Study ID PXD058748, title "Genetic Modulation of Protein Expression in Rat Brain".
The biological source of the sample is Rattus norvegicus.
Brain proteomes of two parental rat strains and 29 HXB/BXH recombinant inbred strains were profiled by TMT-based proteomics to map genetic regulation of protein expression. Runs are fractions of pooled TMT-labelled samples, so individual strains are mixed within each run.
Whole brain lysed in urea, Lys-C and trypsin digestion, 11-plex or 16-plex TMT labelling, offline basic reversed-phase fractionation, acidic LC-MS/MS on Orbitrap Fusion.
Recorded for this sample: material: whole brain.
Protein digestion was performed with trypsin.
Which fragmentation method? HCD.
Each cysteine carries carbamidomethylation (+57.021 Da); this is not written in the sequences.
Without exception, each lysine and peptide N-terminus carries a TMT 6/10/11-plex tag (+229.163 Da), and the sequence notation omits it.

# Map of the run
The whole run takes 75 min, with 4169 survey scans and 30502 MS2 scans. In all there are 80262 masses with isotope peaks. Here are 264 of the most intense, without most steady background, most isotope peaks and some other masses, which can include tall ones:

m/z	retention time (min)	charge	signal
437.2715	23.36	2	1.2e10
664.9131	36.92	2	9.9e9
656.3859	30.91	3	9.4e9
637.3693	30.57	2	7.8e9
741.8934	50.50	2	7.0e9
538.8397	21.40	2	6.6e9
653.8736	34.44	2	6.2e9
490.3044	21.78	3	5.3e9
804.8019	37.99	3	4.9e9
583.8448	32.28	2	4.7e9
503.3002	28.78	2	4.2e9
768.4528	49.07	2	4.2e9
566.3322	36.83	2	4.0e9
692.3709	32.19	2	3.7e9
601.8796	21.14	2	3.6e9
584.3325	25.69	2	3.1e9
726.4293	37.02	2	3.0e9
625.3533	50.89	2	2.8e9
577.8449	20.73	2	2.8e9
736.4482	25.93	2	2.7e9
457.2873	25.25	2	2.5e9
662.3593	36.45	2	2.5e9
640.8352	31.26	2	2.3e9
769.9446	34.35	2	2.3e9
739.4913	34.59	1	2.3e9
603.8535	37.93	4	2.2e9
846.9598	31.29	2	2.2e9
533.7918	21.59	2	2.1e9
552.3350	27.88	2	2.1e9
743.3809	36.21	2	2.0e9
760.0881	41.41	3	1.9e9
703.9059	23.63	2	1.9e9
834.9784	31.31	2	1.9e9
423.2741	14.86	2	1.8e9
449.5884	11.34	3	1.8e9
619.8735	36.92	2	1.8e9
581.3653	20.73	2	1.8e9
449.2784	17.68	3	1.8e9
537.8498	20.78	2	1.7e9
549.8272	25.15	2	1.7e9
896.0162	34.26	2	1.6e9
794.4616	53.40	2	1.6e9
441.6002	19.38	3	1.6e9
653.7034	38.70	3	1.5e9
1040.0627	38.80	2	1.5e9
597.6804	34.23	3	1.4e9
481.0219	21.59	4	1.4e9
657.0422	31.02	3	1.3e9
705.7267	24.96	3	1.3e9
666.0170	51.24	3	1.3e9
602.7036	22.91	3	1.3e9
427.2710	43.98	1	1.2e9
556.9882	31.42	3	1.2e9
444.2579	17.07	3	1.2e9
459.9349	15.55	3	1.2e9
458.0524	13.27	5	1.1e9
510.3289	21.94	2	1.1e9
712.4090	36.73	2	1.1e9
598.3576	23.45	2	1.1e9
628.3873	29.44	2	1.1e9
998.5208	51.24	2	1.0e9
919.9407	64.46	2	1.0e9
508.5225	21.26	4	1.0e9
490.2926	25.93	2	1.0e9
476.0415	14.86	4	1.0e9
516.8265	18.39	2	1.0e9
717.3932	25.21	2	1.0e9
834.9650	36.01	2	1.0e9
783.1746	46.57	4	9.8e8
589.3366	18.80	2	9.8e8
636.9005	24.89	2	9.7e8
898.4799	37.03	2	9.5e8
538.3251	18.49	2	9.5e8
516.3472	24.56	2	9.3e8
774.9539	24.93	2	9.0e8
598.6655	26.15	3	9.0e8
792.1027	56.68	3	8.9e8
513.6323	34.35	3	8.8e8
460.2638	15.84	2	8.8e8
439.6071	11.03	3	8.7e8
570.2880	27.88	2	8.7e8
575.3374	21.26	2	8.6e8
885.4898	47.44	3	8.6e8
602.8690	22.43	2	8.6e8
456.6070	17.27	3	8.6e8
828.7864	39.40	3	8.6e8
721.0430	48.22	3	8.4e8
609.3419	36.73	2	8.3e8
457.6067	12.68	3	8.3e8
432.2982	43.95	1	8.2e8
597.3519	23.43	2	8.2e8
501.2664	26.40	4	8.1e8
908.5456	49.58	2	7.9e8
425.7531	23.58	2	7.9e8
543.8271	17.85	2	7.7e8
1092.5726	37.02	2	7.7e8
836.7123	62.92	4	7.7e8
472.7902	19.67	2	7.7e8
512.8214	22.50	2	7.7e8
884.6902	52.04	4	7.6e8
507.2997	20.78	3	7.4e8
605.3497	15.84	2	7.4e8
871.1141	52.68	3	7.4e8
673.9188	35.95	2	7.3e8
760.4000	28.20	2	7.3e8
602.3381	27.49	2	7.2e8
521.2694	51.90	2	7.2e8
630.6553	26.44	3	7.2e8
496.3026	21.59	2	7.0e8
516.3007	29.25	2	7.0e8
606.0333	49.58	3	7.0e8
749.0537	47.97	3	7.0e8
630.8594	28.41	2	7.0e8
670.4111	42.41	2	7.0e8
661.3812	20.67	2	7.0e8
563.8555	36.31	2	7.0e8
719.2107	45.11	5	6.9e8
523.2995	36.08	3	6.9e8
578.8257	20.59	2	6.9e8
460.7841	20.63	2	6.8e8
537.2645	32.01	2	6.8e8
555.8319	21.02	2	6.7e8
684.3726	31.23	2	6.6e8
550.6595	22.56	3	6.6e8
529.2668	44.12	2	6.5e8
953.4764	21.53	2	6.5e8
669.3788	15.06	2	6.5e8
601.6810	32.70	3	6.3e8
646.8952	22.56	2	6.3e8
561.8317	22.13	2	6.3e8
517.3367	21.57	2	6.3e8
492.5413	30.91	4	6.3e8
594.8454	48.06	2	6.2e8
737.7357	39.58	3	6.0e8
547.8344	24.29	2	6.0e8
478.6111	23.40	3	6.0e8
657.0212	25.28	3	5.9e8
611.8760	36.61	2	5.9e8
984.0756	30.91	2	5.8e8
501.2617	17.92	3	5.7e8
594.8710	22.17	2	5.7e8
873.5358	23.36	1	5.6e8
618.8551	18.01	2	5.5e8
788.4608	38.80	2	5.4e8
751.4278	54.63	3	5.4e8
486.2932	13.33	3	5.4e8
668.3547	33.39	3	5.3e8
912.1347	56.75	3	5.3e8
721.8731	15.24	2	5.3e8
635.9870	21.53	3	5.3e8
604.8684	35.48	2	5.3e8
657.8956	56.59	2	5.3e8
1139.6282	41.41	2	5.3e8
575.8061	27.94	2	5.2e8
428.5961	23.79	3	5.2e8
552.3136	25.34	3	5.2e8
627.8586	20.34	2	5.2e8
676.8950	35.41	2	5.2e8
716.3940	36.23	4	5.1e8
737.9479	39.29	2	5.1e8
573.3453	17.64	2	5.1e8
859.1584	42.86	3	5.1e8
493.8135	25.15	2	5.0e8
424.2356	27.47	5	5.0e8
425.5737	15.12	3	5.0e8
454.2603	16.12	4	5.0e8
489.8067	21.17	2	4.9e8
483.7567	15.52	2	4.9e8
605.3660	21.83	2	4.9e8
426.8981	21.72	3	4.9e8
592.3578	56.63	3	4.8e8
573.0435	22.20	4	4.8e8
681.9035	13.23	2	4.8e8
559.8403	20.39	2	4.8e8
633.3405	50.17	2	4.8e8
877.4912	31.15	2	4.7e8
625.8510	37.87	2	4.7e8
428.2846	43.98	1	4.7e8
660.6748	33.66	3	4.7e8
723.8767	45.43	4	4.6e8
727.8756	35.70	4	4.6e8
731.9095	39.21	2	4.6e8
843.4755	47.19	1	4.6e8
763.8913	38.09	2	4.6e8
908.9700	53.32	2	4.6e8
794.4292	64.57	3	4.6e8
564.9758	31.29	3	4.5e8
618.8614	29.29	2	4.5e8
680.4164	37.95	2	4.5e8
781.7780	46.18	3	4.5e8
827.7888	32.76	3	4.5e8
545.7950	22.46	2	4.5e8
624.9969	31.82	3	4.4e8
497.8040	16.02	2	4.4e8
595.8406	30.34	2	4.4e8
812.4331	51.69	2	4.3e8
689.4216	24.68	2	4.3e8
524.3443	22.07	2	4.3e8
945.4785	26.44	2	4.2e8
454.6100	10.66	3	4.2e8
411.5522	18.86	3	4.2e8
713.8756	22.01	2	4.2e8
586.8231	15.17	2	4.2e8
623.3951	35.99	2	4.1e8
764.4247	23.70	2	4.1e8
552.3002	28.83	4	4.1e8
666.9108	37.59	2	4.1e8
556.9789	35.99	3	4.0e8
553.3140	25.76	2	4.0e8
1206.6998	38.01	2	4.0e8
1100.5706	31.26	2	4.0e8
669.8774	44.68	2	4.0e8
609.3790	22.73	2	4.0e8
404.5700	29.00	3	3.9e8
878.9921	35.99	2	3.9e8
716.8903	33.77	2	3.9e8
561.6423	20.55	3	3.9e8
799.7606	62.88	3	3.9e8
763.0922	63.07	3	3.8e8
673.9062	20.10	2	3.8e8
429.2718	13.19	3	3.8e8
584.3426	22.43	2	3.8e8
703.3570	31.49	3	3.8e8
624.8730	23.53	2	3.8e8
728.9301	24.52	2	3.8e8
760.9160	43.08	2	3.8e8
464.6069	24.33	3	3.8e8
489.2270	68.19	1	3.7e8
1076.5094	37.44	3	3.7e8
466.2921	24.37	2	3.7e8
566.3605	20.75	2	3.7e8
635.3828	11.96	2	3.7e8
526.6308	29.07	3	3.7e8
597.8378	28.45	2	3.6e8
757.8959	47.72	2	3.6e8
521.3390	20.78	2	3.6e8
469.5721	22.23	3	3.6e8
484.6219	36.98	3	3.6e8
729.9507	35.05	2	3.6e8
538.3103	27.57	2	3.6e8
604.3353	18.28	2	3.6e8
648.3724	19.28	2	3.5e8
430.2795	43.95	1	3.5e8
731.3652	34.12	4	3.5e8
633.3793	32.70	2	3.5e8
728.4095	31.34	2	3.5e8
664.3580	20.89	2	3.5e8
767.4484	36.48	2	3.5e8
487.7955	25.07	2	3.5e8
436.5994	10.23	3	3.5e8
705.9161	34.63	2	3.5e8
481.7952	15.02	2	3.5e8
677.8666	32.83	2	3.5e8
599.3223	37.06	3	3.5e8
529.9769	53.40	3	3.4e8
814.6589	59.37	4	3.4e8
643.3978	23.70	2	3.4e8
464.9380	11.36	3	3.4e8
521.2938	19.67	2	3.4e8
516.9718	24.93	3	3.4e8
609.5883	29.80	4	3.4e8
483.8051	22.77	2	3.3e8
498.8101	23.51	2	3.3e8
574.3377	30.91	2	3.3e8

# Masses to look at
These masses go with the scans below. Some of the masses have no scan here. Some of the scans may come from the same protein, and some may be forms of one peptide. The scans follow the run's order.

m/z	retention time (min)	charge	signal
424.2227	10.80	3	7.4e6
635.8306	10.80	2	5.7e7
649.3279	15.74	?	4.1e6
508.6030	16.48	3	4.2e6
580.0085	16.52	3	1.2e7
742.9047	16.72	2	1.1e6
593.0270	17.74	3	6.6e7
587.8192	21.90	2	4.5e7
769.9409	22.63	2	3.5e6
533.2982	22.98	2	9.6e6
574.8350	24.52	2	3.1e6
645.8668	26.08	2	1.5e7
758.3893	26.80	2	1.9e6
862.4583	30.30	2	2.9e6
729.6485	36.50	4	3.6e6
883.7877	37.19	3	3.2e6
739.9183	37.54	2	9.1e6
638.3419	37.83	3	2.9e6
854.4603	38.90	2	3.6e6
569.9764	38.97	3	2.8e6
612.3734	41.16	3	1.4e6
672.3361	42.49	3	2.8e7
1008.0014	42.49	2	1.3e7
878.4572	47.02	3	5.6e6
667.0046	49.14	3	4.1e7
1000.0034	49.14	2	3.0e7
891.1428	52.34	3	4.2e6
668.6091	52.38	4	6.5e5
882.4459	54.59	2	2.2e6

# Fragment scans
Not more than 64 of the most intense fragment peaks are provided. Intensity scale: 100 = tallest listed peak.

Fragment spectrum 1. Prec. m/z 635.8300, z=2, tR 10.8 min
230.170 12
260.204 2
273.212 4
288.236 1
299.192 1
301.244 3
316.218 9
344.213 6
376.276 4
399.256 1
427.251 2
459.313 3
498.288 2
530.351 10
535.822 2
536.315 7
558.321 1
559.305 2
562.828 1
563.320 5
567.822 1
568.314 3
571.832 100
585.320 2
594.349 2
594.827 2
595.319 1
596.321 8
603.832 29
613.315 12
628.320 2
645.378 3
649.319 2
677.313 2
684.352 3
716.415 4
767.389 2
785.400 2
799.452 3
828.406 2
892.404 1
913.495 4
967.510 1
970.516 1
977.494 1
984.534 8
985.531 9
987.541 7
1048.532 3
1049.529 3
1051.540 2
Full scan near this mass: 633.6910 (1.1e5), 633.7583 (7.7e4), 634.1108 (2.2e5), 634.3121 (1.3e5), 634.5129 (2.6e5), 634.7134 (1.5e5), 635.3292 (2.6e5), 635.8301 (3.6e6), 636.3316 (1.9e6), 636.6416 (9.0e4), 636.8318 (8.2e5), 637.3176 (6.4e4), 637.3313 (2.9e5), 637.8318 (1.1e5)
What each peak is: y1+ +K = 376.276 | y3+ +AM(+15.99) = 594.349 | b1+ +N = 344.213 | b4+ +M(+15.99)AD = 677.313 | y2-CH4SO+ = 459.313 | y3-CH4SO+ = 530.351 | y4-CH4SO+ = 645.378 | y5-CH4SO+ = 716.415 | b2-CH4SO+ = 427.251 | b3-CH4SO+ = 498.288 | b4-CH4SO+ = 613.315 | b5-CH4SO+ = 684.352 | a1+ = 316.218 | a4+ = 649.319 | precursor-CH4SO++ = 603.832 | whole tag = 230.170
Peptide: NM(+15.99)ADAM(+15.99)K [fairly confident]
From: ATP-citrate synthase (Acly, P16638)

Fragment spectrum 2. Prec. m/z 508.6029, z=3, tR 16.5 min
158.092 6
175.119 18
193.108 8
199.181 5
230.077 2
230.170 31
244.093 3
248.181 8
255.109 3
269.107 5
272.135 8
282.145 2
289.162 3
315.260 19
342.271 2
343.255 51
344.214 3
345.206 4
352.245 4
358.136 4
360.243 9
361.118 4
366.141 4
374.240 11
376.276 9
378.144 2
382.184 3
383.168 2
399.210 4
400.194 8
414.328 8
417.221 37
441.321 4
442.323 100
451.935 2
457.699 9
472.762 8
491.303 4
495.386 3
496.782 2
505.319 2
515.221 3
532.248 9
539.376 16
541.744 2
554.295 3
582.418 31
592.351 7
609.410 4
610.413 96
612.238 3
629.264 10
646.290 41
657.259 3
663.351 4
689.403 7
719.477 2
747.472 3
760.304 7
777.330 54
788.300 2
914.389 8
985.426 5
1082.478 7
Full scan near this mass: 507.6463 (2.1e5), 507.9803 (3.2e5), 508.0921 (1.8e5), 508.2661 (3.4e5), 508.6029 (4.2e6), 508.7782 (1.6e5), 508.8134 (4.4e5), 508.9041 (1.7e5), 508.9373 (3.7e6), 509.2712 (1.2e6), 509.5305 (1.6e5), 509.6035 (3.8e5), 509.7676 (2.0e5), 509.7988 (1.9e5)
What each peak is: y1+ +R = 175.119 | y2+ +N = 289.162 | y3+ +Q = 417.221 | y4+ +D = 532.248 | y5+ +N = 646.290 | y6+ +M = 777.330 | y7+ +H = 914.389 | y7++ = 457.699 | y8+ +A = 985.426 | y9+ +P = 1082.478 | y9++ = 541.744 | b1+ +I = 343.255 | b2+ +V = 442.323 | b3+ +P = 539.376 | b4+ +A = 610.413 | b5+ +H = 747.472 | b5++ = 374.240 | b7++ +MN = 496.782 | b8++ +D = 554.295 | y1-NH3+ = 158.092 | y2-NH3+ = 272.135 | y3-H2O+ = 399.210 | y3-NH3+ = 400.194 | y4-NH3+ = 515.221 | y5-NH3+ = 629.264 | y6-NH3+ = 760.304 | a1+ = 315.260 | a2+ = 414.328 | a4+ = 582.418 | a5+ = 719.477 | internal ND = 230.077 | internal DQ = 244.093 | internal HM = 269.107 | internal NDQ = 358.136 | internal MND = 361.118 | whole tag = 230.170
Peptide: IVPAHMNDQNR [confident]
From: Mannosyltransferase (Alg9, A0ABK0LJG1)

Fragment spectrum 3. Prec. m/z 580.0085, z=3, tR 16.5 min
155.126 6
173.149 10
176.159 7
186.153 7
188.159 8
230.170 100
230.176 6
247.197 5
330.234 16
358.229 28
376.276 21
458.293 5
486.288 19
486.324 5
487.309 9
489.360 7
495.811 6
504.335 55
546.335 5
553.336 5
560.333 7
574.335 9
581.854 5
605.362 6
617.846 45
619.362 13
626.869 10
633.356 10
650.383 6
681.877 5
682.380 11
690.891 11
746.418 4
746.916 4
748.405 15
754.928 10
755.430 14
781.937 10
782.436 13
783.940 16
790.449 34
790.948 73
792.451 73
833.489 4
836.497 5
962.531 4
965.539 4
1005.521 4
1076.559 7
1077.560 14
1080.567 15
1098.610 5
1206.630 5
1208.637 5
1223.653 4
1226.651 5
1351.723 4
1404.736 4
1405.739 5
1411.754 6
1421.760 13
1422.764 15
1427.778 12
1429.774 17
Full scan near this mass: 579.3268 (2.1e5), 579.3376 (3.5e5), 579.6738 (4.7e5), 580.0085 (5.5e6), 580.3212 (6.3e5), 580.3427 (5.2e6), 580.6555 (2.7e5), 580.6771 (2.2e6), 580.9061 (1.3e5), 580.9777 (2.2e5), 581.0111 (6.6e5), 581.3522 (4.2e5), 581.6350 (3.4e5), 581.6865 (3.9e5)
What each peak is: y1+ +K = 376.276 | y2+ +Q = 504.335 | y3+ +D = 619.362 | y4+ +E = 748.405 | y5++ +K = 553.336 | y6++ +F = 626.869 | b1+ +Q = 358.229 | b2+ +Q = 486.288 | b3+ +F = 633.356 | b4++ +K = 495.811 | b5++ +E = 560.333 | b6++ +D = 617.846 | b7++ +Q = 681.877 | y2-H2O+ = 486.324 | y2-NH3+ = 487.309 | y7-NH3++ = 682.380 | a1+ = 330.234 | a2+ = 458.293 | a3+ = 605.362 | precursor-NH3+++ = 574.335 | whole tag = 230.170
Peptide: QQFKEDQK [confident]
From: RCG25289 (Epm2aip1, A6I3J2)

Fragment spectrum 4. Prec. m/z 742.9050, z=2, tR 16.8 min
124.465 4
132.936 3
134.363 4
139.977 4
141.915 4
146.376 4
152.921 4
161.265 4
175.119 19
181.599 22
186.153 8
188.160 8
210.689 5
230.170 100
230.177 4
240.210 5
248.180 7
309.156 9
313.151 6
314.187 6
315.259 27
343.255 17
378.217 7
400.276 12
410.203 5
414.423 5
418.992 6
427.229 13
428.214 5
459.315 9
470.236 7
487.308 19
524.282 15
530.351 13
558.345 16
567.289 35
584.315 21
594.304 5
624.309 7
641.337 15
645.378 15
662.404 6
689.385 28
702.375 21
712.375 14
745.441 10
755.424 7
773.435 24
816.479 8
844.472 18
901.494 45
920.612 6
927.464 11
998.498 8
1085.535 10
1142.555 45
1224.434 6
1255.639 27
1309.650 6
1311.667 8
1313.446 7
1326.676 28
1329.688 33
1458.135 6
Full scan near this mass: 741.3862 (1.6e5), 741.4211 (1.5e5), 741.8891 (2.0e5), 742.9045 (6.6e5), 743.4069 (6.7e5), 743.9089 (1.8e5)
What each peak is: y1+ +R = 175.119 | y6+ = 584.315 | y7+ +G = 641.337 | y8+ +A = 712.375 | y10+ +SQ = 927.464 | y11+ +A = 998.498 | y12+ +S = 1085.535 | y13+ +G = 1142.555 | b1+ +L = 343.255 | b2+ +G = 400.276 | b3+ +S = 487.308 | b4+ +A = 558.345 | b5+ +S = 645.378 | b6+ +Q = 773.435 | b7+ +A = 844.472 | b8+ +G = 901.494 | y5-NH3+ = 470.236 | y6-NH3+ = 567.289 | y7-NH3+ = 624.309 | b6-H2O+ = 755.424 | a1+ = 315.259 | a3+ = 459.315 | a4+ = 530.351 | a6+ = 745.441 | a7+ = 816.479 | internal GPPG = 309.156 | internal PGGT = 313.151 | internal PPGGT = 410.203 | whole tag = 230.170
Peptide: LGSASQAGPPGGTR [confident]
From: Forkhead box J2 (Foxj2, A0A0G2JW18)

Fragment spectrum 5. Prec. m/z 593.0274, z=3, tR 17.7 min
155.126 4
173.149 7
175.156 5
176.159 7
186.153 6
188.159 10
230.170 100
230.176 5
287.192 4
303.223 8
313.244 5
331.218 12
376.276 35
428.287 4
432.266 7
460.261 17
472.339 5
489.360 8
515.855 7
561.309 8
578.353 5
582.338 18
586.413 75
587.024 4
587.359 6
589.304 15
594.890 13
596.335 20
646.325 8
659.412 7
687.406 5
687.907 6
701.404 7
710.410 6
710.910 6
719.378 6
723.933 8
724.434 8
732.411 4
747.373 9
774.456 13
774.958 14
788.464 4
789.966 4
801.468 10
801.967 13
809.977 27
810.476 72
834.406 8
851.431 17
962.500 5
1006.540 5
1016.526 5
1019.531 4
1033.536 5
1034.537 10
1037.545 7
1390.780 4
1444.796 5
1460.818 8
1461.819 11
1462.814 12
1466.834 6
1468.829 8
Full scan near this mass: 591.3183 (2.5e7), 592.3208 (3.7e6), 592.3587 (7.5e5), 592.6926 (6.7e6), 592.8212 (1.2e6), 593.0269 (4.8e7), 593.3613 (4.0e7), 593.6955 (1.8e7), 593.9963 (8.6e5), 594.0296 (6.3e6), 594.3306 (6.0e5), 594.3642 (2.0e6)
What each peak is: y1+ +K = 376.276 | y2+ +L = 489.360 | y3+ +P = 586.413 | y4++ +K = 472.339 | y5++ +S = 515.855 | y7++ +GT = 594.890 | y8++ +E = 659.412 | y9++ +E = 723.933 | b1+ +T = 331.218 | b2+ +E = 460.261 | b3+ +E = 589.304 | b4+ +G = 646.325 | b5+ +T = 747.373 | b6+ +S = 834.406 | b7++ +K = 596.335 | b9++ +PL = 701.404 | a1+ = 303.223 | a2+ = 432.266 | a3+ = 561.309 | a5+ = 719.378 | precursor-H2O+++ = 587.024 | whole tag = 230.170 | precursor-H2O+++ iso1 = 587.359 | y9++ iso1 = 724.434
Peptide: TEEGTSKPLK [confident]
From: Inositol 1,4,5-trisphosphate-gated calcium channel ITPR1 (Itpr1, P29994)

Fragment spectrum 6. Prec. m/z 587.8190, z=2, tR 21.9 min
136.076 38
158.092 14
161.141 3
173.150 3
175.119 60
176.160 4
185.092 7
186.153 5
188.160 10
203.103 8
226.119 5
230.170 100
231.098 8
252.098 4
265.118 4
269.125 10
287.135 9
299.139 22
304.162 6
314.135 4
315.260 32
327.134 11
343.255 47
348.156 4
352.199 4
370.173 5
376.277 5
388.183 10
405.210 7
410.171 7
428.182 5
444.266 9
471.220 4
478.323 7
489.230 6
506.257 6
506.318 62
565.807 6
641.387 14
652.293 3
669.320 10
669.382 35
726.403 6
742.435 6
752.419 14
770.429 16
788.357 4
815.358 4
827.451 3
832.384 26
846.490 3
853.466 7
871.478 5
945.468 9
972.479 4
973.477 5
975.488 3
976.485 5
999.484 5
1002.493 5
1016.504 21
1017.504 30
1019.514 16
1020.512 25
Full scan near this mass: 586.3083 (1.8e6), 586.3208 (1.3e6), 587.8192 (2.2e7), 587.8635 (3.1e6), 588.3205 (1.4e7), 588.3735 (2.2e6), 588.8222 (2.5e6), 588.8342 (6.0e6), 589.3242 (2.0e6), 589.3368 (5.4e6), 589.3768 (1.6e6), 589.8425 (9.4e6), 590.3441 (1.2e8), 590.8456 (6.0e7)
What each peak is: y1+ +R = 175.119 | y2+ +E = 304.162 | y3+ +T = 405.210 | y4+ +T = 506.257 | y5+ +Y = 669.320 | y6+ +Y = 832.384 | b1+ +I = 343.255 | b2+ +Y = 506.318 | b3+ +Y = 669.382 | b4+ +T = 770.429 | b5+ +T = 871.478 | y1-NH3+ = 158.092 | y2-NH3+ = 287.135 | y3-NH3+ = 388.183 | y4-NH3+ = 489.230 | y5-NH3+ = 652.293 | y6-NH3+ = 815.358 | b4-H2O+ = 752.419 | b5-H2O+ = 853.466 | a1+ = 315.260 | a2+ = 478.323 | a3+ = 641.387 | a4+ = 742.435 | internal TT-H2O = 185.092 | internal TT = 203.103 | internal TE = 231.098 | internal YT = 265.118 | internal YY-CO = 299.139 | internal YY = 327.134 | internal YYT-H2O = 410.171 | internal YYT = 428.182 | immonium Y = 136.076 | whole tag = 230.170
Peptide: IYYTTER [confident]
From: Inositol 1,4,5-trisphosphate-gated calcium channel ITPR1 (Itpr1, P29994)

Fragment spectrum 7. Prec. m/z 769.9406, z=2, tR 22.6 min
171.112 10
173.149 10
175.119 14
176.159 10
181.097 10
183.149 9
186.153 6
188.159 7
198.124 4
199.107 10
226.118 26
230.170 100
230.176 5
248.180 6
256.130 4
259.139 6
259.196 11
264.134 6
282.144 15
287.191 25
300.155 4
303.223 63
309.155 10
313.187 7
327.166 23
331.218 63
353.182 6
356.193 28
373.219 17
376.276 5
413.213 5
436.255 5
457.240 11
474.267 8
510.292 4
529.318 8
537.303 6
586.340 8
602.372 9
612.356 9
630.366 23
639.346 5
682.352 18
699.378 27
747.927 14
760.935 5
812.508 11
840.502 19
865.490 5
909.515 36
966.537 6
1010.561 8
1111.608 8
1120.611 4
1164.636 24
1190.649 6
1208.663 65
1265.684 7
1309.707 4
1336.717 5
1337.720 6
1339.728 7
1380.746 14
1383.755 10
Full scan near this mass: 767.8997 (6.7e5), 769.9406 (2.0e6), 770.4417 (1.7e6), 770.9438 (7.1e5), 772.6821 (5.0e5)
What each peak is: y1+ +R = 175.119 | y3+ +PT = 373.219 | y4+ +T = 474.267 | y6+ +PQ = 699.378 | y8+ +PL = 909.515 | y9+ +T = 1010.561 | y10+ +T = 1111.608 | y11+ +P = 1208.663 | b1+ +T = 331.218 | b3+ +PT = 529.318 | b4+ +T = 630.366 | b6+ +PL = 840.502 | y2-NH3+ = 259.139 | y3-NH3+ = 356.193 | y4-NH3+ = 457.240 | y6-NH3+ = 682.352 | y11-H2O+ = 1190.649 | b4-H2O+ = 612.356 | a1+ = 303.223 | a4+ = 602.372 | a6+ = 812.508 | precursor-H2O++ = 760.935 | internal PT-CO = 171.112 | internal PT-H2O = 181.097 | internal PQ-CO = 198.124 | internal PT = 199.107 | internal PQ = 226.118 | internal PTT-H2O = 282.144 | internal PTT = 300.155 | internal PQT-H2O = 309.155 | internal PQT = 327.166 | internal PLPQ = 436.255 | internal PTTPL = 510.292 | internal PLPQT = 537.303 | whole tag = 230.170
Peptide: TPTTPLPQTPTR [confident]
From: Fibroblast growth factor receptor substrate 2 (Frs2, A0A8I6A9E6)

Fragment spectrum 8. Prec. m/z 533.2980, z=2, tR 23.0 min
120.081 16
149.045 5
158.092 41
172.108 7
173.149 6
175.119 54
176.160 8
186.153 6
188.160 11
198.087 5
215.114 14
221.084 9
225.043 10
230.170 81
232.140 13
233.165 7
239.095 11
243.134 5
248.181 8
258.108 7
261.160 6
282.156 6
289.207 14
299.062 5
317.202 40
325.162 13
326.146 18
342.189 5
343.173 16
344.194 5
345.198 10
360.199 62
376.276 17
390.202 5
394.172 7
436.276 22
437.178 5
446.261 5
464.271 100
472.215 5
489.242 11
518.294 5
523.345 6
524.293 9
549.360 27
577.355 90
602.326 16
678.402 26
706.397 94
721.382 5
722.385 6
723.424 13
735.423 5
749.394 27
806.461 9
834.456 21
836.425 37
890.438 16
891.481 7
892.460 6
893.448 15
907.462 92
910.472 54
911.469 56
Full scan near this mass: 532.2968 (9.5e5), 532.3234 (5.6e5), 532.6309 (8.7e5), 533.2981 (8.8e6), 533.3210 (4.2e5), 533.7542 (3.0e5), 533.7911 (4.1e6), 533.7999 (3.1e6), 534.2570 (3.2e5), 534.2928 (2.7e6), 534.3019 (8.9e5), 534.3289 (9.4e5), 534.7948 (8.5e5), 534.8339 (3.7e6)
What each peak is: y1+ +R = 175.119 | y2+ +G = 232.140 | y3+ +Q = 360.199 | y4+ +E = 489.242 | y5+ +L = 602.326 | y6+ +F = 749.394 | b1+ +S = 317.202 | b2+ +F = 464.271 | b3+ +L = 577.355 | b4+ +E = 706.397 | b5+ +Q = 834.456 | b6+ +G = 891.481 | y1-NH3+ = 158.092 | y2-NH3+ = 215.114 | y3-H2O+ = 342.189 | y3-NH3+ = 343.173 | y4-NH3+ = 472.215 | b2-H2O+ = 446.261 | a1+ = 289.207 | a2+ = 436.276 | a3+ = 549.360 | a4+ = 678.402 | a5+ = 806.461 | precursor-H2O++ = 524.293 | internal FL-CO = 233.165 | internal LE = 243.134 | internal EQ = 258.108 | internal FL = 261.160 | internal FLE = 390.202 | immonium F = 120.081 | whole tag = 230.170
Peptide: SFLEQGR [confident]
From: ATP-binding cassette sub-family A member 2 (Abca2, Q9ESR9)

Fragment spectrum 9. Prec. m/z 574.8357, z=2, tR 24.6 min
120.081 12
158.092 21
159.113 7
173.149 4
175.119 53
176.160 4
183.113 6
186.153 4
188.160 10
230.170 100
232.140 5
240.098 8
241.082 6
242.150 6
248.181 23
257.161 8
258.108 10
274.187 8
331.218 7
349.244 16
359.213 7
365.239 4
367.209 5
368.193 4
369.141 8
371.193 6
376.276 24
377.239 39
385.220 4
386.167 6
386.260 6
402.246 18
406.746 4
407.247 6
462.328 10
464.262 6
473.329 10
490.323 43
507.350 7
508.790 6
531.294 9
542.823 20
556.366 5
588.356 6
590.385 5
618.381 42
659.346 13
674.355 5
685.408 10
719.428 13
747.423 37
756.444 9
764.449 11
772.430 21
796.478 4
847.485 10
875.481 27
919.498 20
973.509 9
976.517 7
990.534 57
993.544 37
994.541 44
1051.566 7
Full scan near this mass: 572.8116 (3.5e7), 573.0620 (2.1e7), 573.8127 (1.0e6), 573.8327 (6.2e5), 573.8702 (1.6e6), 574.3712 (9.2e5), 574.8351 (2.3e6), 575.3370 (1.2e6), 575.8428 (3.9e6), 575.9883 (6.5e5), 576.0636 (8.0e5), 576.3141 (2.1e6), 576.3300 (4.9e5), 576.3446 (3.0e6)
What each peak is: y1+ +R = 175.119 | y2+ +V = 274.187 | y3+ +Q = 402.246 | y4+ +E = 531.294 | y5+ +Q = 659.346 | y6+ +I = 772.430 | b1+ +F = 377.239 | b2+ +I = 490.323 | b3+ +Q = 618.381 | b4+ +E = 747.423 | b5+ +Q = 875.481 | y1-NH3+ = 158.092 | y2-NH3+ = 257.161 | y3-NH3+ = 385.220 | a1+ = 349.244 | a2+ = 462.328 | a3+ = 590.385 | a4+ = 719.428 | a5+ = 847.485 | internal IQE = 371.193 | internal QEQ = 386.167 | immonium F = 120.081 | whole tag = 230.170
Peptide: FIQEQVR [confident]
From: Paternally-expressed gene 3 protein (Peg3, A0A8I5Y6D0)

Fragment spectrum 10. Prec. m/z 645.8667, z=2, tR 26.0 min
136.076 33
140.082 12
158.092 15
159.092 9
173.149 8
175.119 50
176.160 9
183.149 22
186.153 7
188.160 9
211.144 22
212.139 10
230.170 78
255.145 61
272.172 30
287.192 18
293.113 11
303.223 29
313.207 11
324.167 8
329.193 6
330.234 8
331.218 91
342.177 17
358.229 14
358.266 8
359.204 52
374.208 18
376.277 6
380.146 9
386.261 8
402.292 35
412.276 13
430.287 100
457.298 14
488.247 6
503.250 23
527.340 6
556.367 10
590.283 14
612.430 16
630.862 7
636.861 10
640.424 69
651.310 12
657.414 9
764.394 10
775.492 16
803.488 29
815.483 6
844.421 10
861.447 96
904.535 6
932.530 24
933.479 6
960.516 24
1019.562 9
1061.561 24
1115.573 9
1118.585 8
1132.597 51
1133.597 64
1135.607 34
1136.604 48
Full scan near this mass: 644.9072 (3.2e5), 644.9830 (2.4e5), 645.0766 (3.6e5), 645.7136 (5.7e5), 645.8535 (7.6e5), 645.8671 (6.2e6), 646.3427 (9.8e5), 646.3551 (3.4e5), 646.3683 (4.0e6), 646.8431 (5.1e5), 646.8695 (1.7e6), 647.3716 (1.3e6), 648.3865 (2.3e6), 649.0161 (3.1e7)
What each peak is: y1+ +R = 175.119 | y2+ +P = 272.172 | y3+ +S = 359.204 | y4+ +E = 488.247 | y5+ +Y = 651.310 | y6+ +I = 764.394 | y7+ +P = 861.447 | y8+ +V = 960.516 | b1+ +T = 331.218 | b2+ +V = 430.287 | b3+ +P = 527.340 | b4+ +I = 640.424 | b5+ +Y = 803.488 | b6+ +E = 932.530 | b7+ +S = 1019.562 | y1-NH3+ = 158.092 | y2-NH3+ = 255.145 | y3-NH3+ = 342.177 | y7-NH3+ = 844.421 | b2-H2O+ = 412.276 | a1+ = 303.223 | a2+ = 402.292 | a4+ = 612.430 | a5+ = 775.492 | a6+ = 904.535 | precursor-H2O++ = 636.861 | internal PI-CO = 183.149 | internal PI = 211.144 | internal YE = 293.113 | internal PIY = 374.208 | internal YES = 380.146 | internal PIYE = 503.250 | internal PIYES = 590.283 | immonium Y = 136.076 | whole tag = 230.170
Peptide: TVPIYESPR [tentative] or TVPLYESPR [tentative]
Mass alone cannot separate the I and L versions.
From: DNA damage-binding protein 1 (Ddb1, Q9ESW0)

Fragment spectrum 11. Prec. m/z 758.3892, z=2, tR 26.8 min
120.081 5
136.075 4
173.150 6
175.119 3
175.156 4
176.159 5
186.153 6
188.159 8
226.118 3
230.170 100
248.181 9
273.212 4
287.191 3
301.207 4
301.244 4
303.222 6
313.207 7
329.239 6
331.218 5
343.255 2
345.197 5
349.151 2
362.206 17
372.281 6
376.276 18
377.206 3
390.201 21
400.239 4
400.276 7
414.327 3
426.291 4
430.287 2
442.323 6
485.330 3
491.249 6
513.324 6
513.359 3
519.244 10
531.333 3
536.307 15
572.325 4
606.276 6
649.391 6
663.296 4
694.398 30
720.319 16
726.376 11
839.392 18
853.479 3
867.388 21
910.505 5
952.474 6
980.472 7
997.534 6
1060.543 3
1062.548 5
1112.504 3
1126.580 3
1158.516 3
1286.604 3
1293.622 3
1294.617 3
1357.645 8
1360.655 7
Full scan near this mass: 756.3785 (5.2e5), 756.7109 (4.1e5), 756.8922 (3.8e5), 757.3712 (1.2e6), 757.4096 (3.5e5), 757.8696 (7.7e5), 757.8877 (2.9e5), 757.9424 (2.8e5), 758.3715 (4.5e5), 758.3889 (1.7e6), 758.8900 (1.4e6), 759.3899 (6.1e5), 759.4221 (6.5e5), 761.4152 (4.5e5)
What each peak is: y1+ +K = 376.276 | y2+ +C = 536.307 | y3+ +I = 649.391 | y5+ +GF = 853.479 | y6+ +G = 910.505 | y7+ +S = 997.534 | y8+ +E = 1126.580 | b1+ +C = 390.201 | b2+ +E = 519.244 | b3+ +S = 606.276 | b4+ +G = 663.296 | b5+ +G = 720.319 | b6+ +F = 867.388 | b7+ +I = 980.472 | a1+ = 362.206 | a2+ = 491.249 | a6+ = 839.392 | a7+ = 952.474 | internal SGGF = 349.151 | immonium F = 120.081 | whole tag = 230.170
Peptide: CESGGFICK [confident]
From: Inositol 1,4,5-trisphosphate-gated calcium channel ITPR1 (Itpr1, P29994)

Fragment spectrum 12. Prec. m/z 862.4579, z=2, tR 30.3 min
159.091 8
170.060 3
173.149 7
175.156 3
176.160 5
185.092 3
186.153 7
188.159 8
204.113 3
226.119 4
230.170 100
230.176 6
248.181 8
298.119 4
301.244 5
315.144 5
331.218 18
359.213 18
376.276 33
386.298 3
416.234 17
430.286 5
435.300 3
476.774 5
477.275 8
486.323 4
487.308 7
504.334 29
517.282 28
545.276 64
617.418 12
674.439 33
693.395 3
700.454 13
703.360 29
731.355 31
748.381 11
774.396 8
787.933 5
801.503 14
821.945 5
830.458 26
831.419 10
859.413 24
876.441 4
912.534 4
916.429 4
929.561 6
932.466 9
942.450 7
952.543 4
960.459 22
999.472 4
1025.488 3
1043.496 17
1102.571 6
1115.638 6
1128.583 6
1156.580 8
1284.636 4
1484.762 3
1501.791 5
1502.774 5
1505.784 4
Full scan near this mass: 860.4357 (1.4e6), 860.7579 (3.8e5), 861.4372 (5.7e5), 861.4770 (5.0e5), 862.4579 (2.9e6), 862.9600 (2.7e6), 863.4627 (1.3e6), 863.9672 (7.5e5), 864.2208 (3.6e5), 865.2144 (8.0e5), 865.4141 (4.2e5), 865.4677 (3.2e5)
What each peak is: y1+ +K = 376.276 | y2+ +Q = 504.334 | y3+ +I = 617.418 | b1+ +E = 359.213 | b2+ +G = 416.234 | b3+ +E = 545.276 | b4+ +W = 731.355 | b5+ +Q = 859.413 | b6+ +T = 960.459 | y2-H2O+ = 486.323 | y2-NH3+ = 487.308 | y4-CH4SO+ = 700.454 | y5-CH4SO+ = 801.503 | y6-CH4SO+ = 929.561 | y7-CH4SO+ = 1115.638 | b6-H2O+ = 942.450 | b7-CH4SO+ = 1043.496 | b8-CH4SO+ = 1156.580 | b9-CH4SO+ = 1284.636 | a1+ = 331.218 | a3+ = 517.282 | a4+ = 703.360 | a5+ = 831.419 | a6+ = 932.466 | precursor-CH4SO++ = 830.458 | internal WQ = 315.144 | immonium W = 159.091 | whole tag = 230.170
Peptide: EGEWQTM(+15.99)IQK [confident]
From: RAN binding protein 9 (Ranbp9, A0A8I5Y176)

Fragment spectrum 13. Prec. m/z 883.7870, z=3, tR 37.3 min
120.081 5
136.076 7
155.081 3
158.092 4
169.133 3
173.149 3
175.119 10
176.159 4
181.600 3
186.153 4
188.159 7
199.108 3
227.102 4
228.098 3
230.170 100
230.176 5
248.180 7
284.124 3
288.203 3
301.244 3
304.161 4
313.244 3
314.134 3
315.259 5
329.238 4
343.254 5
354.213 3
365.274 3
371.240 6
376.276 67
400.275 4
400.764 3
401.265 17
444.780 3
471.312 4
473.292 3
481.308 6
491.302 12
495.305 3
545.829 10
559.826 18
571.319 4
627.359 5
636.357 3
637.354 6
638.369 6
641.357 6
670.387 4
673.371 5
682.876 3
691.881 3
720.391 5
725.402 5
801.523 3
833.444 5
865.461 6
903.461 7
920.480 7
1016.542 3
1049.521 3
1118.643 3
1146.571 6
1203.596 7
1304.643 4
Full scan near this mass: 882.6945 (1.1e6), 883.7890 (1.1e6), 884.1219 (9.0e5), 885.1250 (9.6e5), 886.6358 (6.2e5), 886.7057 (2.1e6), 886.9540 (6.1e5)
What each peak is: y1+ +R = 175.119 | y2+ +I = 288.203 | b1+ +V = 329.238 | b3+ +KD = 801.523 | b3++ = 401.265 | b4++ +S = 444.780 | b5++ +T = 495.305 | b6+ +E = 1118.643 | b6++ = 559.826 | b7++ +Y = 641.357 | b8++ +T = 691.881 | b9++ +G = 720.391 | b11++ +PE = 833.444 | y1-NH3+ = 158.092 | y3-CH4SO+ = 371.240 | y5-CH4SO+ = 571.319 | y6-CH4SO+ = 670.387 | y8-CH4SO+ = 920.480 | y9-CH4SO+ = 1049.521 | y10-CH4SO+ = 1146.571 | y11-CH4SO+ = 1203.596 | y12-CH4SO+ = 1304.643 | b8-H2O++ = 682.876 | a1+ = 301.244 | internal GPE = 284.124 | internal PES = 314.134 | immonium Y = 136.076 | whole tag = 230.170
Peptide: VKDSTEYTGPESYVAEM(+15.99)IR [confident]
From: Inositol 1,4,5-trisphosphate-gated calcium channel ITPR1 (Itpr1, P29994)

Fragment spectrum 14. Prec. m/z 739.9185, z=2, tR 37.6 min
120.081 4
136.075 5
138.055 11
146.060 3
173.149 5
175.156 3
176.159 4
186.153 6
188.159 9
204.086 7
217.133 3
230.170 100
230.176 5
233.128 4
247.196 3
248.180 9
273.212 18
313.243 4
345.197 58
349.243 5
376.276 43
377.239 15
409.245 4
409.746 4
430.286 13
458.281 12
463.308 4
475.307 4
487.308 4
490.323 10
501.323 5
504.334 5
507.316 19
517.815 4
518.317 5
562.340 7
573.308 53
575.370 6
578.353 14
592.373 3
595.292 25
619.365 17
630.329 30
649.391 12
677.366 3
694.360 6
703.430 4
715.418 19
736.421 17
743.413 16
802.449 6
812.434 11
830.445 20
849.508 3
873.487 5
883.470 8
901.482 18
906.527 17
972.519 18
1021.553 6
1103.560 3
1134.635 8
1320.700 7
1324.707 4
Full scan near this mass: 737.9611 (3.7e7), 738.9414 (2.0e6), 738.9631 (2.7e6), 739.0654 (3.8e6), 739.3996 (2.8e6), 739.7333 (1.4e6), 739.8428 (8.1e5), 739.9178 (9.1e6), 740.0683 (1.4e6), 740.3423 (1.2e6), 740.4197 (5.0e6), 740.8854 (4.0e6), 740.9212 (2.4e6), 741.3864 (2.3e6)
What each peak is: y1+ +K = 376.276 | y2+ +M = 507.316 | y3+ +A = 578.353 | y4+ +A = 649.391 | y5+ +S = 736.421 | y6+ +L = 849.508 | y7+ +G = 906.527 | y8+ +D = 1021.553 | y9+ +I = 1134.635 | b1+ +D = 345.197 | b2+ +I = 458.281 | b3+ +D = 573.308 | b4+ +G = 630.329 | b5+ +L = 743.413 | b6+ +S = 830.445 | b7+ +A = 901.482 | b8+ +A = 972.519 | b9+ +M = 1103.560 | b6-H2O+ = 812.434 | b7-H2O+ = 883.470 | a2+ = 430.286 | a5+ = 715.418 | a6+ = 802.449 | a7+ = 873.487 | whole tag = 230.170
Peptide: DIDGLSAAMK [confident]
From: Mitochondrial potassium channel (Ccdc51, Q5PPN7)

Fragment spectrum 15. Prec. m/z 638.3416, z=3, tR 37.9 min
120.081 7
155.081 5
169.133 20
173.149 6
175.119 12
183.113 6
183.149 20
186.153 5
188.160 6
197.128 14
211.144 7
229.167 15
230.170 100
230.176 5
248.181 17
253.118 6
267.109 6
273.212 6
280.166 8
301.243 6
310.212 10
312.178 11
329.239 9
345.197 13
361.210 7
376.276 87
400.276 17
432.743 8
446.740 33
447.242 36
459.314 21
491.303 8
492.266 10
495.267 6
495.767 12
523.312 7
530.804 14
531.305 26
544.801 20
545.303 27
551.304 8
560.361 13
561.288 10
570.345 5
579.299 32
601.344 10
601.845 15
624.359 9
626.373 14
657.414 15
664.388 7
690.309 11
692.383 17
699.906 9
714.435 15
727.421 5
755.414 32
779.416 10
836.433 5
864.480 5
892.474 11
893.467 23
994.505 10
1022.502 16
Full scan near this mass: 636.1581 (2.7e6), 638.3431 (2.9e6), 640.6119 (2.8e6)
What each peak is: y1+ +K = 376.276 | y2+ +M(+15.99) = 523.312 | y3+ +T = 624.359 | y4++ +P = 361.210 | b1+ +D = 345.197 | b2+ +F = 492.266 | b3+ +S = 579.299 | b4+ +I = 692.383 | b5+ +S = 779.416 | b6+ +G = 836.433 | b8+ +GE = 1022.502 | y2-CH4SO+ = 459.314 | y3-CH4SO+ = 560.361 | y4-CH4SO+ = 657.414 | y5-CH4SO+ = 714.435 | b3-H2O+ = 561.288 | a3+ = 551.304 | a4+ = 664.388 | a8+ = 994.505 | immonium F = 120.081 | whole tag = 230.170
Peptide: DFSISGGELGPTM(+15.99)K [confident]
From: Long-chain-fatty-acid--CoA ligase ACSBG1 (Acsbg1, Q924N5)

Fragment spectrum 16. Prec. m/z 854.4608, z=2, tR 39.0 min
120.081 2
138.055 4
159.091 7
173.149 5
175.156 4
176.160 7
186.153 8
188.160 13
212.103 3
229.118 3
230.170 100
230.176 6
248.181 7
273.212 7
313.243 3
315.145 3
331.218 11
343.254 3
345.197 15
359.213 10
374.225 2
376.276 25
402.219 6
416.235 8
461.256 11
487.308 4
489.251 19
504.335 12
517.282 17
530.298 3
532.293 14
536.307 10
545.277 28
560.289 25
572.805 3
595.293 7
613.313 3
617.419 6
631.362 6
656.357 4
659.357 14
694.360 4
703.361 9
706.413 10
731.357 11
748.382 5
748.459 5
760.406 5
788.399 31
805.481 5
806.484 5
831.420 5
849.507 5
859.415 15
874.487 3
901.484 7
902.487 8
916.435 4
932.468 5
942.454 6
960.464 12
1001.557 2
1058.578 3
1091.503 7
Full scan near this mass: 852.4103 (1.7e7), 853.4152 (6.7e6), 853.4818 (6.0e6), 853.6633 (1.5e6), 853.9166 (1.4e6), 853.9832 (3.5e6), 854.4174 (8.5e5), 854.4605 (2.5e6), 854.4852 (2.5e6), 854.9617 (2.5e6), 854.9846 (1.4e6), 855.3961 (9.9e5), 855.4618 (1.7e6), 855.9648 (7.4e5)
Relative to scan 12, the neutral mass is about 15.99 Da lighter. Recurring here: that scan's b2+, b3+, b4+, b5+, b6+, y1+, y2+ and y3+.
What each peak is: y1+ +K = 376.276 | y2+ +Q = 504.335 | y3+ +I = 617.419 | y4+ +M = 748.459 | y5+ +T = 849.507 | b1+ +E = 359.213 | b2+ +G = 416.235 | b3+ +E = 545.277 | b4+ +W = 731.357 | b5+ +Q = 859.415 | b6+ +T = 960.464 | b7+ +M = 1091.503 | y2-NH3+ = 487.308 | b6-H2O+ = 942.454 | a1+ = 331.218 | a3+ = 517.282 | a4+ = 703.361 | a5+ = 831.420 | a6+ = 932.468 | immonium W = 159.091 | whole tag = 230.170
Peptide: EGEWQTMIQK [confident]
From: RAN binding protein 9 (Ranbp9, A0A8I5Y176)

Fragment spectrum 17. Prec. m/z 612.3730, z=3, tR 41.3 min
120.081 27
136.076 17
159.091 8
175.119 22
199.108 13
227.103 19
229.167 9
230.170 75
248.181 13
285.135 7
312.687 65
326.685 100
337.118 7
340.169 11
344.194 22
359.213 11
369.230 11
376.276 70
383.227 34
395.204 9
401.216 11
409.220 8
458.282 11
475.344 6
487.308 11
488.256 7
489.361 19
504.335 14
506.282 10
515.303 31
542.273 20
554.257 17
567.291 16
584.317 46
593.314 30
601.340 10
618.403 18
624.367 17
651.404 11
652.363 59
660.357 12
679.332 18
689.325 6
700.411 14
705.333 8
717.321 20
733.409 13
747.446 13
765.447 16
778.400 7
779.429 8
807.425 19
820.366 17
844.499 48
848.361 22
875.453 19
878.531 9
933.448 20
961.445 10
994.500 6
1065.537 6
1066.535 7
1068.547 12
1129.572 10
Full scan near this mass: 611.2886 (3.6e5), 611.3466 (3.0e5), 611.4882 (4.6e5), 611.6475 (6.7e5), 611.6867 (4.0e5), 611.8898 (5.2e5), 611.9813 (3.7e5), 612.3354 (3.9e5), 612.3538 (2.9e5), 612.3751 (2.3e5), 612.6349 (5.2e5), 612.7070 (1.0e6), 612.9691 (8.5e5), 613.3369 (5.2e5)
What each peak is: y1+ +K = 376.276 | y2+ +L = 489.361 | y3+ +E = 618.403 | y4+ +E = 747.446 | y5+ +P = 844.499 | b2+ +VE = 458.282 | b3+ +G = 515.303 | b4+ +H = 652.363 | b4++ = 326.685 | b5+ +L = 765.447 | b5++ = 383.227 | b6+ +L = 878.531 | a3+ = 487.308 | a4+ = 624.367 | whole tag = 230.170
Peptide: VEGHLLLPEELK [confident]
From: Crumbs cell polarity complex component 2 (Crb2, A0ABK0L9U0)

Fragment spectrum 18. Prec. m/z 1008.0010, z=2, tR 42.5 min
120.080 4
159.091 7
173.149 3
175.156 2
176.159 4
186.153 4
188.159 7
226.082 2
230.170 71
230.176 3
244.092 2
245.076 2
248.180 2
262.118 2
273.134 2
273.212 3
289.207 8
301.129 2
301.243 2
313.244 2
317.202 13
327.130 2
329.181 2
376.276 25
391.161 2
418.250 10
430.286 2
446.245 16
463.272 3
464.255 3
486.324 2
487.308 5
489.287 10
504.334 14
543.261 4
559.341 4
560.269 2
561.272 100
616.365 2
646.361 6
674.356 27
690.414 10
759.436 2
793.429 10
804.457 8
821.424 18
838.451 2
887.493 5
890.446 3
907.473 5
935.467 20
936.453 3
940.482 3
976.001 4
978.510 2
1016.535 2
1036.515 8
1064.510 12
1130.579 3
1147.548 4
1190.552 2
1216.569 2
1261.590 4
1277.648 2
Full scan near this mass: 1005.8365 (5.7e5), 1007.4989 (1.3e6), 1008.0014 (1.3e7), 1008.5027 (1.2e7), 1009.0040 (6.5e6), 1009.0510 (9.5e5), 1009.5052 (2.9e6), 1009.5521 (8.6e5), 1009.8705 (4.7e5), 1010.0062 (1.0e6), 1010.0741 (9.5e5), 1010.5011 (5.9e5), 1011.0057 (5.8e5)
What each peak is: y1+ +K = 376.276 | y2+ +Q = 504.334 | y3+ +W = 690.414 | y4+ +N = 804.457 | b1+ +S = 317.202 | b2+ +E = 446.245 | b3+ +D = 561.272 | b4+ +L = 674.356 | b5+ +F = 821.424 | b6+ +N = 935.467 | b7+ +E = 1064.510 | y2-H2O+ = 486.324 | y2-NH3+ = 487.308 | y5-CH4SO+ = 887.493 | y6-CH4SO+ = 1016.535 | y7-CH4SO+ = 1130.579 | y8-CH4SO+ = 1277.648 | b3-H2O+ = 543.261 | b8-CH4SO+ = 1147.548 | b9-CH4SO+ = 1261.590 | a1+ = 289.207 | a2+ = 418.250 | a4+ = 646.361 | a5+ = 793.429 | a6+ = 907.473 | a7+ = 1036.515 | precursor-CH4SO++ = 976.001 | internal NE-H2O = 226.082 | internal NE = 244.092 | internal ED = 245.076 | internal FN = 262.118 | internal NW-CO = 273.134 | internal NW = 301.129 | internal FNE = 391.161 | immonium F = 120.080 | immonium W = 159.091 | whole tag = 230.170
Peptide: SEDLFNEM(+15.99)NWQK [confident]
From: Inositol 1,4,5-trisphosphate-gated calcium channel ITPR1 (Itpr1, P29994)

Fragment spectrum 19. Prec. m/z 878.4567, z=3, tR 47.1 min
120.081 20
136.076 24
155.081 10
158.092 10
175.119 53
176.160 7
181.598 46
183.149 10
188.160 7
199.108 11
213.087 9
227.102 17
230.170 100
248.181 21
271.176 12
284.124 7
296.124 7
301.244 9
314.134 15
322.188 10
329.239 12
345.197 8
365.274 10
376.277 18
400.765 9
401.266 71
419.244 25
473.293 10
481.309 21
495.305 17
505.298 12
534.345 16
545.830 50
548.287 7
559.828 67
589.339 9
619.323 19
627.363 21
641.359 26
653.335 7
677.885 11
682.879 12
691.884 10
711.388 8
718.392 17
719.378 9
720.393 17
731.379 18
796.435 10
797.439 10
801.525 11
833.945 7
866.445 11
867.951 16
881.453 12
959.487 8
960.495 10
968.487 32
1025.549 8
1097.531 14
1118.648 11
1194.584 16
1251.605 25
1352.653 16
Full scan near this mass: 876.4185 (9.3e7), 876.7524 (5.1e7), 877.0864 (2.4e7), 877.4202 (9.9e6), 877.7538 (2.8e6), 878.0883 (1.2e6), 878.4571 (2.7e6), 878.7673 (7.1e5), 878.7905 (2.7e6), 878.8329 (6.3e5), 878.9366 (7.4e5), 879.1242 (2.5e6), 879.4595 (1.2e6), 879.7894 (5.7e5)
Compared with scan 13, the neutral mass is about 15.99 Da lighter. The peaks in common include scan 13's b3++, b5++, b6+, b6++, b7++, b8++, b9++ and y1+.
What each peak is: y1+ +R = 175.119 | y3+ +MI = 419.244 | y4+ +E = 548.287 | y5+ +A = 619.323 | y6+ +V = 718.392 | y7+ +Y = 881.453 | y8+ +S = 968.487 | y9+ +E = 1097.531 | y10+ +P = 1194.584 | y11+ +G = 1251.605 | y12+ +T = 1352.653 | b1+ +V = 329.239 | b3+ +KD = 801.525 | b3++ = 401.266 | b5++ +ST = 495.305 | b6+ +E = 1118.648 | b6++ = 559.828 | b7++ +Y = 641.359 | b8++ +T = 691.884 | b9++ +G = 720.393 | y1-NH3+ = 158.092 | y2-NH3+ = 271.176 | b8-H2O++ = 682.879 | b9-H2O++ = 711.388 | b12-H2O++ = 867.951 | a1+ = 301.244 | internal GP = 155.081 | internal PE-CO = 199.108 | internal PE = 227.102 | internal GPE = 284.124 | internal PES-H2O = 296.124 | internal PES = 314.134 | internal KD = 473.293 | immonium Y = 136.076 | whole tag = 230.170
Peptide: VKDSTEYTGPESYVAEMIR [confident]
From: Inositol 1,4,5-trisphosphate-gated calcium channel ITPR1 (Itpr1, P29994)

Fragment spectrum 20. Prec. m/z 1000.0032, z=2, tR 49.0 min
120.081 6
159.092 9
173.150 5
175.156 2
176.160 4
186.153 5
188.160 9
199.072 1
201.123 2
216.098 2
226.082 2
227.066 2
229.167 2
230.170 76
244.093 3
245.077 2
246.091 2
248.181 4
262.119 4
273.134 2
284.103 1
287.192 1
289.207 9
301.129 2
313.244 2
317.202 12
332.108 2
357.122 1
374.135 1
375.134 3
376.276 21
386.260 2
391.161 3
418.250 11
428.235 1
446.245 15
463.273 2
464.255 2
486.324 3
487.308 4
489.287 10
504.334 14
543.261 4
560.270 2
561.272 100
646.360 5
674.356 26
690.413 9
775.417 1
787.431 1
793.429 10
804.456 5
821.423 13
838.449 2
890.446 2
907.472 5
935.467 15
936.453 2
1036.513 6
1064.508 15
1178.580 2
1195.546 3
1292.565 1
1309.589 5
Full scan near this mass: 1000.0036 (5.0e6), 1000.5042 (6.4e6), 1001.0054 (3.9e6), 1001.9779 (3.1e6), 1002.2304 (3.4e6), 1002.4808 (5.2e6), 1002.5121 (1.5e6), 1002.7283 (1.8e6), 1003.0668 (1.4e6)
Compared with scan 18, this peptide measures about 16.00 Da lighter. The peaks in common include that scan's b4+, b5+, b6+, b7+, y1+, y2+, y3+ and y4+.
What each peak is: y1+ +K = 376.276 | y2+ +Q = 504.334 | y3+ +W = 690.413 | y4+ +N = 804.456 | y7+ +NEM = 1178.580 | b1+ +S = 317.202 | b2+ +E = 446.245 | b3+ +D = 561.272 | b4+ +L = 674.356 | b5+ +F = 821.423 | b6+ +N = 935.467 | b7+ +E = 1064.508 | b8+ +M = 1195.546 | b9+ +N = 1309.589 | y2-H2O+ = 486.324 | y2-NH3+ = 487.308 | y4-NH3+ = 787.431 | b2-H2O+ = 428.235 | b3-H2O+ = 543.261 | b9-NH3+ = 1292.565 | a1+ = 289.207 | a2+ = 418.250 | a4+ = 646.360 | a5+ = 793.429 | a6+ = 907.472 | a7+ = 1036.513 | internal NE-CO = 216.098 | internal NE-H2O = 226.082 | internal ED-H2O = 227.066 | internal NE = 244.093 | internal ED = 245.077 | internal MN = 246.091 | internal FN = 262.119 | internal NW-CO = 273.134 | internal NW = 301.129 | internal NEM-H2O = 357.122 | internal NEM = 375.134 | internal FNE = 391.161 | immonium F = 120.081 | immonium W = 159.092 | whole tag = 230.170
Peptide: SEDLFNEMNWQK [confident]
From: Inositol 1,4,5-trisphosphate-gated calcium channel ITPR1 (Itpr1, P29994)

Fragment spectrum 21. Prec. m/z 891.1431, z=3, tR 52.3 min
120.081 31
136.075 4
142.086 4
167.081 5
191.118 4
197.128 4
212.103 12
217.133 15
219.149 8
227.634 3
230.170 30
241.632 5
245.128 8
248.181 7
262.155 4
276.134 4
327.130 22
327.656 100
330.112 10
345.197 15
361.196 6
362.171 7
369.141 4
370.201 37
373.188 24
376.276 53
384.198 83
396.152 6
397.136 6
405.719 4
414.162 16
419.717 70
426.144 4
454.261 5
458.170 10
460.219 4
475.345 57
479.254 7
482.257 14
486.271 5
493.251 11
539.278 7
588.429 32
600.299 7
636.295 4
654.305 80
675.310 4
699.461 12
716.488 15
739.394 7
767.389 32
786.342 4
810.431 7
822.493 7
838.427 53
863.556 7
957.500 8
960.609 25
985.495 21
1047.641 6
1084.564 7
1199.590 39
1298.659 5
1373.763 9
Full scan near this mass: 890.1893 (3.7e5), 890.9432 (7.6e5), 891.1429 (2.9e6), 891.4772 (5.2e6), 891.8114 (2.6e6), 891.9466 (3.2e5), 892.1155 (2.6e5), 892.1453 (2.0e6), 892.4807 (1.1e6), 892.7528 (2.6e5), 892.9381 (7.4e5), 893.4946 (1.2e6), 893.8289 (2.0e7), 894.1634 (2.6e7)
What each peak is: y1+ +K = 376.276 | y2+ +V = 475.345 | y3+ +I = 588.429 | y4+ +Q = 716.488 | y5+ +F = 863.556 | y6+ +P = 960.609 | y7+ +S = 1047.641 | y10+ +PND = 1373.763 | b1+ +D = 345.197 | b2+ +H = 482.257 | b2++ = 241.632 | b3+ +G = 539.278 | b4+ +D = 654.305 | b4++ = 327.656 | b5+ +L = 767.389 | b5++ = 384.198 | b6+ +A = 838.427 | b6++ = 419.717 | b7+ +F = 985.495 | b7++ = 493.251 | b8+ +V = 1084.564 | b9+ +D = 1199.590 | b9++ = 600.299 | b10+ +V = 1298.659 | y4-NH3+ = 699.461 | b4-H2O+ = 636.295 | a2+ = 454.261 | a5+ = 739.394 | a6+ = 810.431 | a7+ = 957.500 | internal VP = 197.128 | internal PN = 212.103 | internal PF-CO = 217.133 | internal PF = 245.128 | internal FQ = 276.134 | internal PND = 327.130 | internal FVD = 362.171 | internal PFQ = 373.188 | internal PNDS = 414.162 | internal SPFQ = 460.219 | internal PFQI = 486.271 | immonium F = 120.081 | whole tag = 230.170
Peptide: DHGDLAFVDVPNDSPFQIVK [confident]
From: Arginase-1 (Arg1, P07824)

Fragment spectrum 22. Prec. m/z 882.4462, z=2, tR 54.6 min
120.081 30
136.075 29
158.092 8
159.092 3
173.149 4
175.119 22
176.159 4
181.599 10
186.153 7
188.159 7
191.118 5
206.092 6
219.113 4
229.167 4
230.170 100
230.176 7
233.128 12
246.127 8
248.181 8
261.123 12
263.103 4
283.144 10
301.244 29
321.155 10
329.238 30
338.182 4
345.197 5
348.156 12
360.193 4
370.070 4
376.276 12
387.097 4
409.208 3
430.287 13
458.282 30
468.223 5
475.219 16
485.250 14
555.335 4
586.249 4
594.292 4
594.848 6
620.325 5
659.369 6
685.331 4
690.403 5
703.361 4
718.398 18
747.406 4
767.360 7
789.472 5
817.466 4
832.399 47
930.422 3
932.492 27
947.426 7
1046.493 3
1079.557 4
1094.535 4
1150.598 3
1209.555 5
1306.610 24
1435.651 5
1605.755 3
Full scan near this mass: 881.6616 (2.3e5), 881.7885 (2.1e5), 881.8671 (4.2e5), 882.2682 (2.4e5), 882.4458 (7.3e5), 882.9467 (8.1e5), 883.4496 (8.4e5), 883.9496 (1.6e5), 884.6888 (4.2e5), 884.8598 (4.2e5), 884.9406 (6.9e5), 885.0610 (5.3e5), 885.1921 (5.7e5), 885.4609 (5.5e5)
What each peak is: y1+ +R = 175.119 | y2+ +Y = 338.182 | y3+ +F = 485.250 | y5+ +AE = 685.331 | y6+ +F = 832.399 | y7+ +D = 947.426 | y8+ +V = 1046.493 | y9+ +Y = 1209.555 | y10+ +P = 1306.610 | y11+ +E = 1435.651 | b1+ +V = 329.238 | b2+ +E = 458.282 | b3+ +P = 555.335 | b4+ +Y = 718.398 | b5+ +V = 817.466 | b6+ +D = 932.492 | b7+ +F = 1079.557 | b8+ +A = 1150.598 | y1-NH3+ = 158.092 | y2-NH3+ = 321.155 | y3-NH3+ = 468.223 | a1+ = 301.244 | a2+ = 430.287 | a4+ = 690.403 | a5+ = 789.472 | internal FA-CO = 191.118 | internal FA = 219.113 | internal PY-CO = 233.128 | internal PY = 261.123 | internal DF = 263.103 | internal FAE = 348.156 | internal PYV = 360.193 | internal PYVD = 475.219 | immonium F = 120.081 | immonium Y = 136.075 | whole tag = 230.170
Peptide: VEPYVDFAEFYR [confident]
From: TGF-beta activated kinase 1/MAP3K7 binding protein 1 (Tab1, A0A0U1RRU5)

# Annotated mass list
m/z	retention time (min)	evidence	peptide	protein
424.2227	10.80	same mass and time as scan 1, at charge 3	NM(+15.99)ADAM(+15.99)K	Acly
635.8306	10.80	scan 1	NM(+15.99)ADAM(+15.99)K	Acly
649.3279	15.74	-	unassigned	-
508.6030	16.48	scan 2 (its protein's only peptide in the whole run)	IVPAHMNDQNR	Alg9 (rests on one peptide)
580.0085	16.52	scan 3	QQFKEDQK	Epm2aip1
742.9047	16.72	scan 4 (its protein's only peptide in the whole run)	LGSASQAGPPGGTR	Foxj2 (rests on one peptide)
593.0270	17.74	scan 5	TEEGTSKPLK	Itpr1
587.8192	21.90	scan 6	IYYTTER	Itpr1
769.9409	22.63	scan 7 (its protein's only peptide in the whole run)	TPTTPLPQTPTR	Frs2 (rests on one peptide)
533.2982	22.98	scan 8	SFLEQGR	Abca2
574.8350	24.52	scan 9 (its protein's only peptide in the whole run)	FIQEQVR	Peg3 (rests on one peptide)
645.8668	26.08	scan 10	TVPIYESPR (I or L uncertain)	Ddb1
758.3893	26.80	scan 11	CESGGFICK	Itpr1
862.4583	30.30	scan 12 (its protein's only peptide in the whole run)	EGEWQTM(+15.99)IQK	Ranbp9 (rests on one peptide)
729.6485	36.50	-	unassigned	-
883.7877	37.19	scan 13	VKDSTEYTGPESYVAEM(+15.99)IR	Itpr1
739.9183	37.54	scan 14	DIDGLSAAMK	Ccdc51
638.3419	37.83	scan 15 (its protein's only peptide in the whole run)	DFSISGGELGPTM(+15.99)K	Acsbg1 (rests on one peptide)
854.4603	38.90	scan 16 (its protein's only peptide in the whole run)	EGEWQTMIQK	Ranbp9 (rests on one peptide)
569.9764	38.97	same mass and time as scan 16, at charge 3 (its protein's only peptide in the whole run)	EGEWQTMIQK	Ranbp9 (rests on one peptide)
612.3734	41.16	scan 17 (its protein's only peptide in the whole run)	VEGHLLLPEELK	Crb2 (rests on one peptide)
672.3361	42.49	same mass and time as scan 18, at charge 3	SEDLFNEM(+15.99)NWQK	Itpr1
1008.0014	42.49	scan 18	SEDLFNEM(+15.99)NWQK	Itpr1
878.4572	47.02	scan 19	VKDSTEYTGPESYVAEMIR	Itpr1
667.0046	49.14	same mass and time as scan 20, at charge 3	SEDLFNEMNWQK	Itpr1
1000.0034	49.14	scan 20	SEDLFNEMNWQK	Itpr1
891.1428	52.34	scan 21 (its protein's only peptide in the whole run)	DHGDLAFVDVPNDSPFQIVK	Arg1 (rests on one peptide)
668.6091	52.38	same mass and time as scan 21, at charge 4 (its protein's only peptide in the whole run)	DHGDLAFVDVPNDSPFQIVK	Arg1 (rests on one peptide)
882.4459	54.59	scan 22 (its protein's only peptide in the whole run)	VEPYVDFAEFYR	Tab1 (rests on one peptide)

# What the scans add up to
- Scans 5, 6, 11, 13, 18, 19 and 20: 5 peptides of Inositol 1,4,5-trisphosphate-gated calcium channel ITPR1 (Itpr1, P29994). These scans cover residues 1155-1164, 1647-1655, 2227-2233, 2247-2258 and 2650-2668 of its 2750 residues.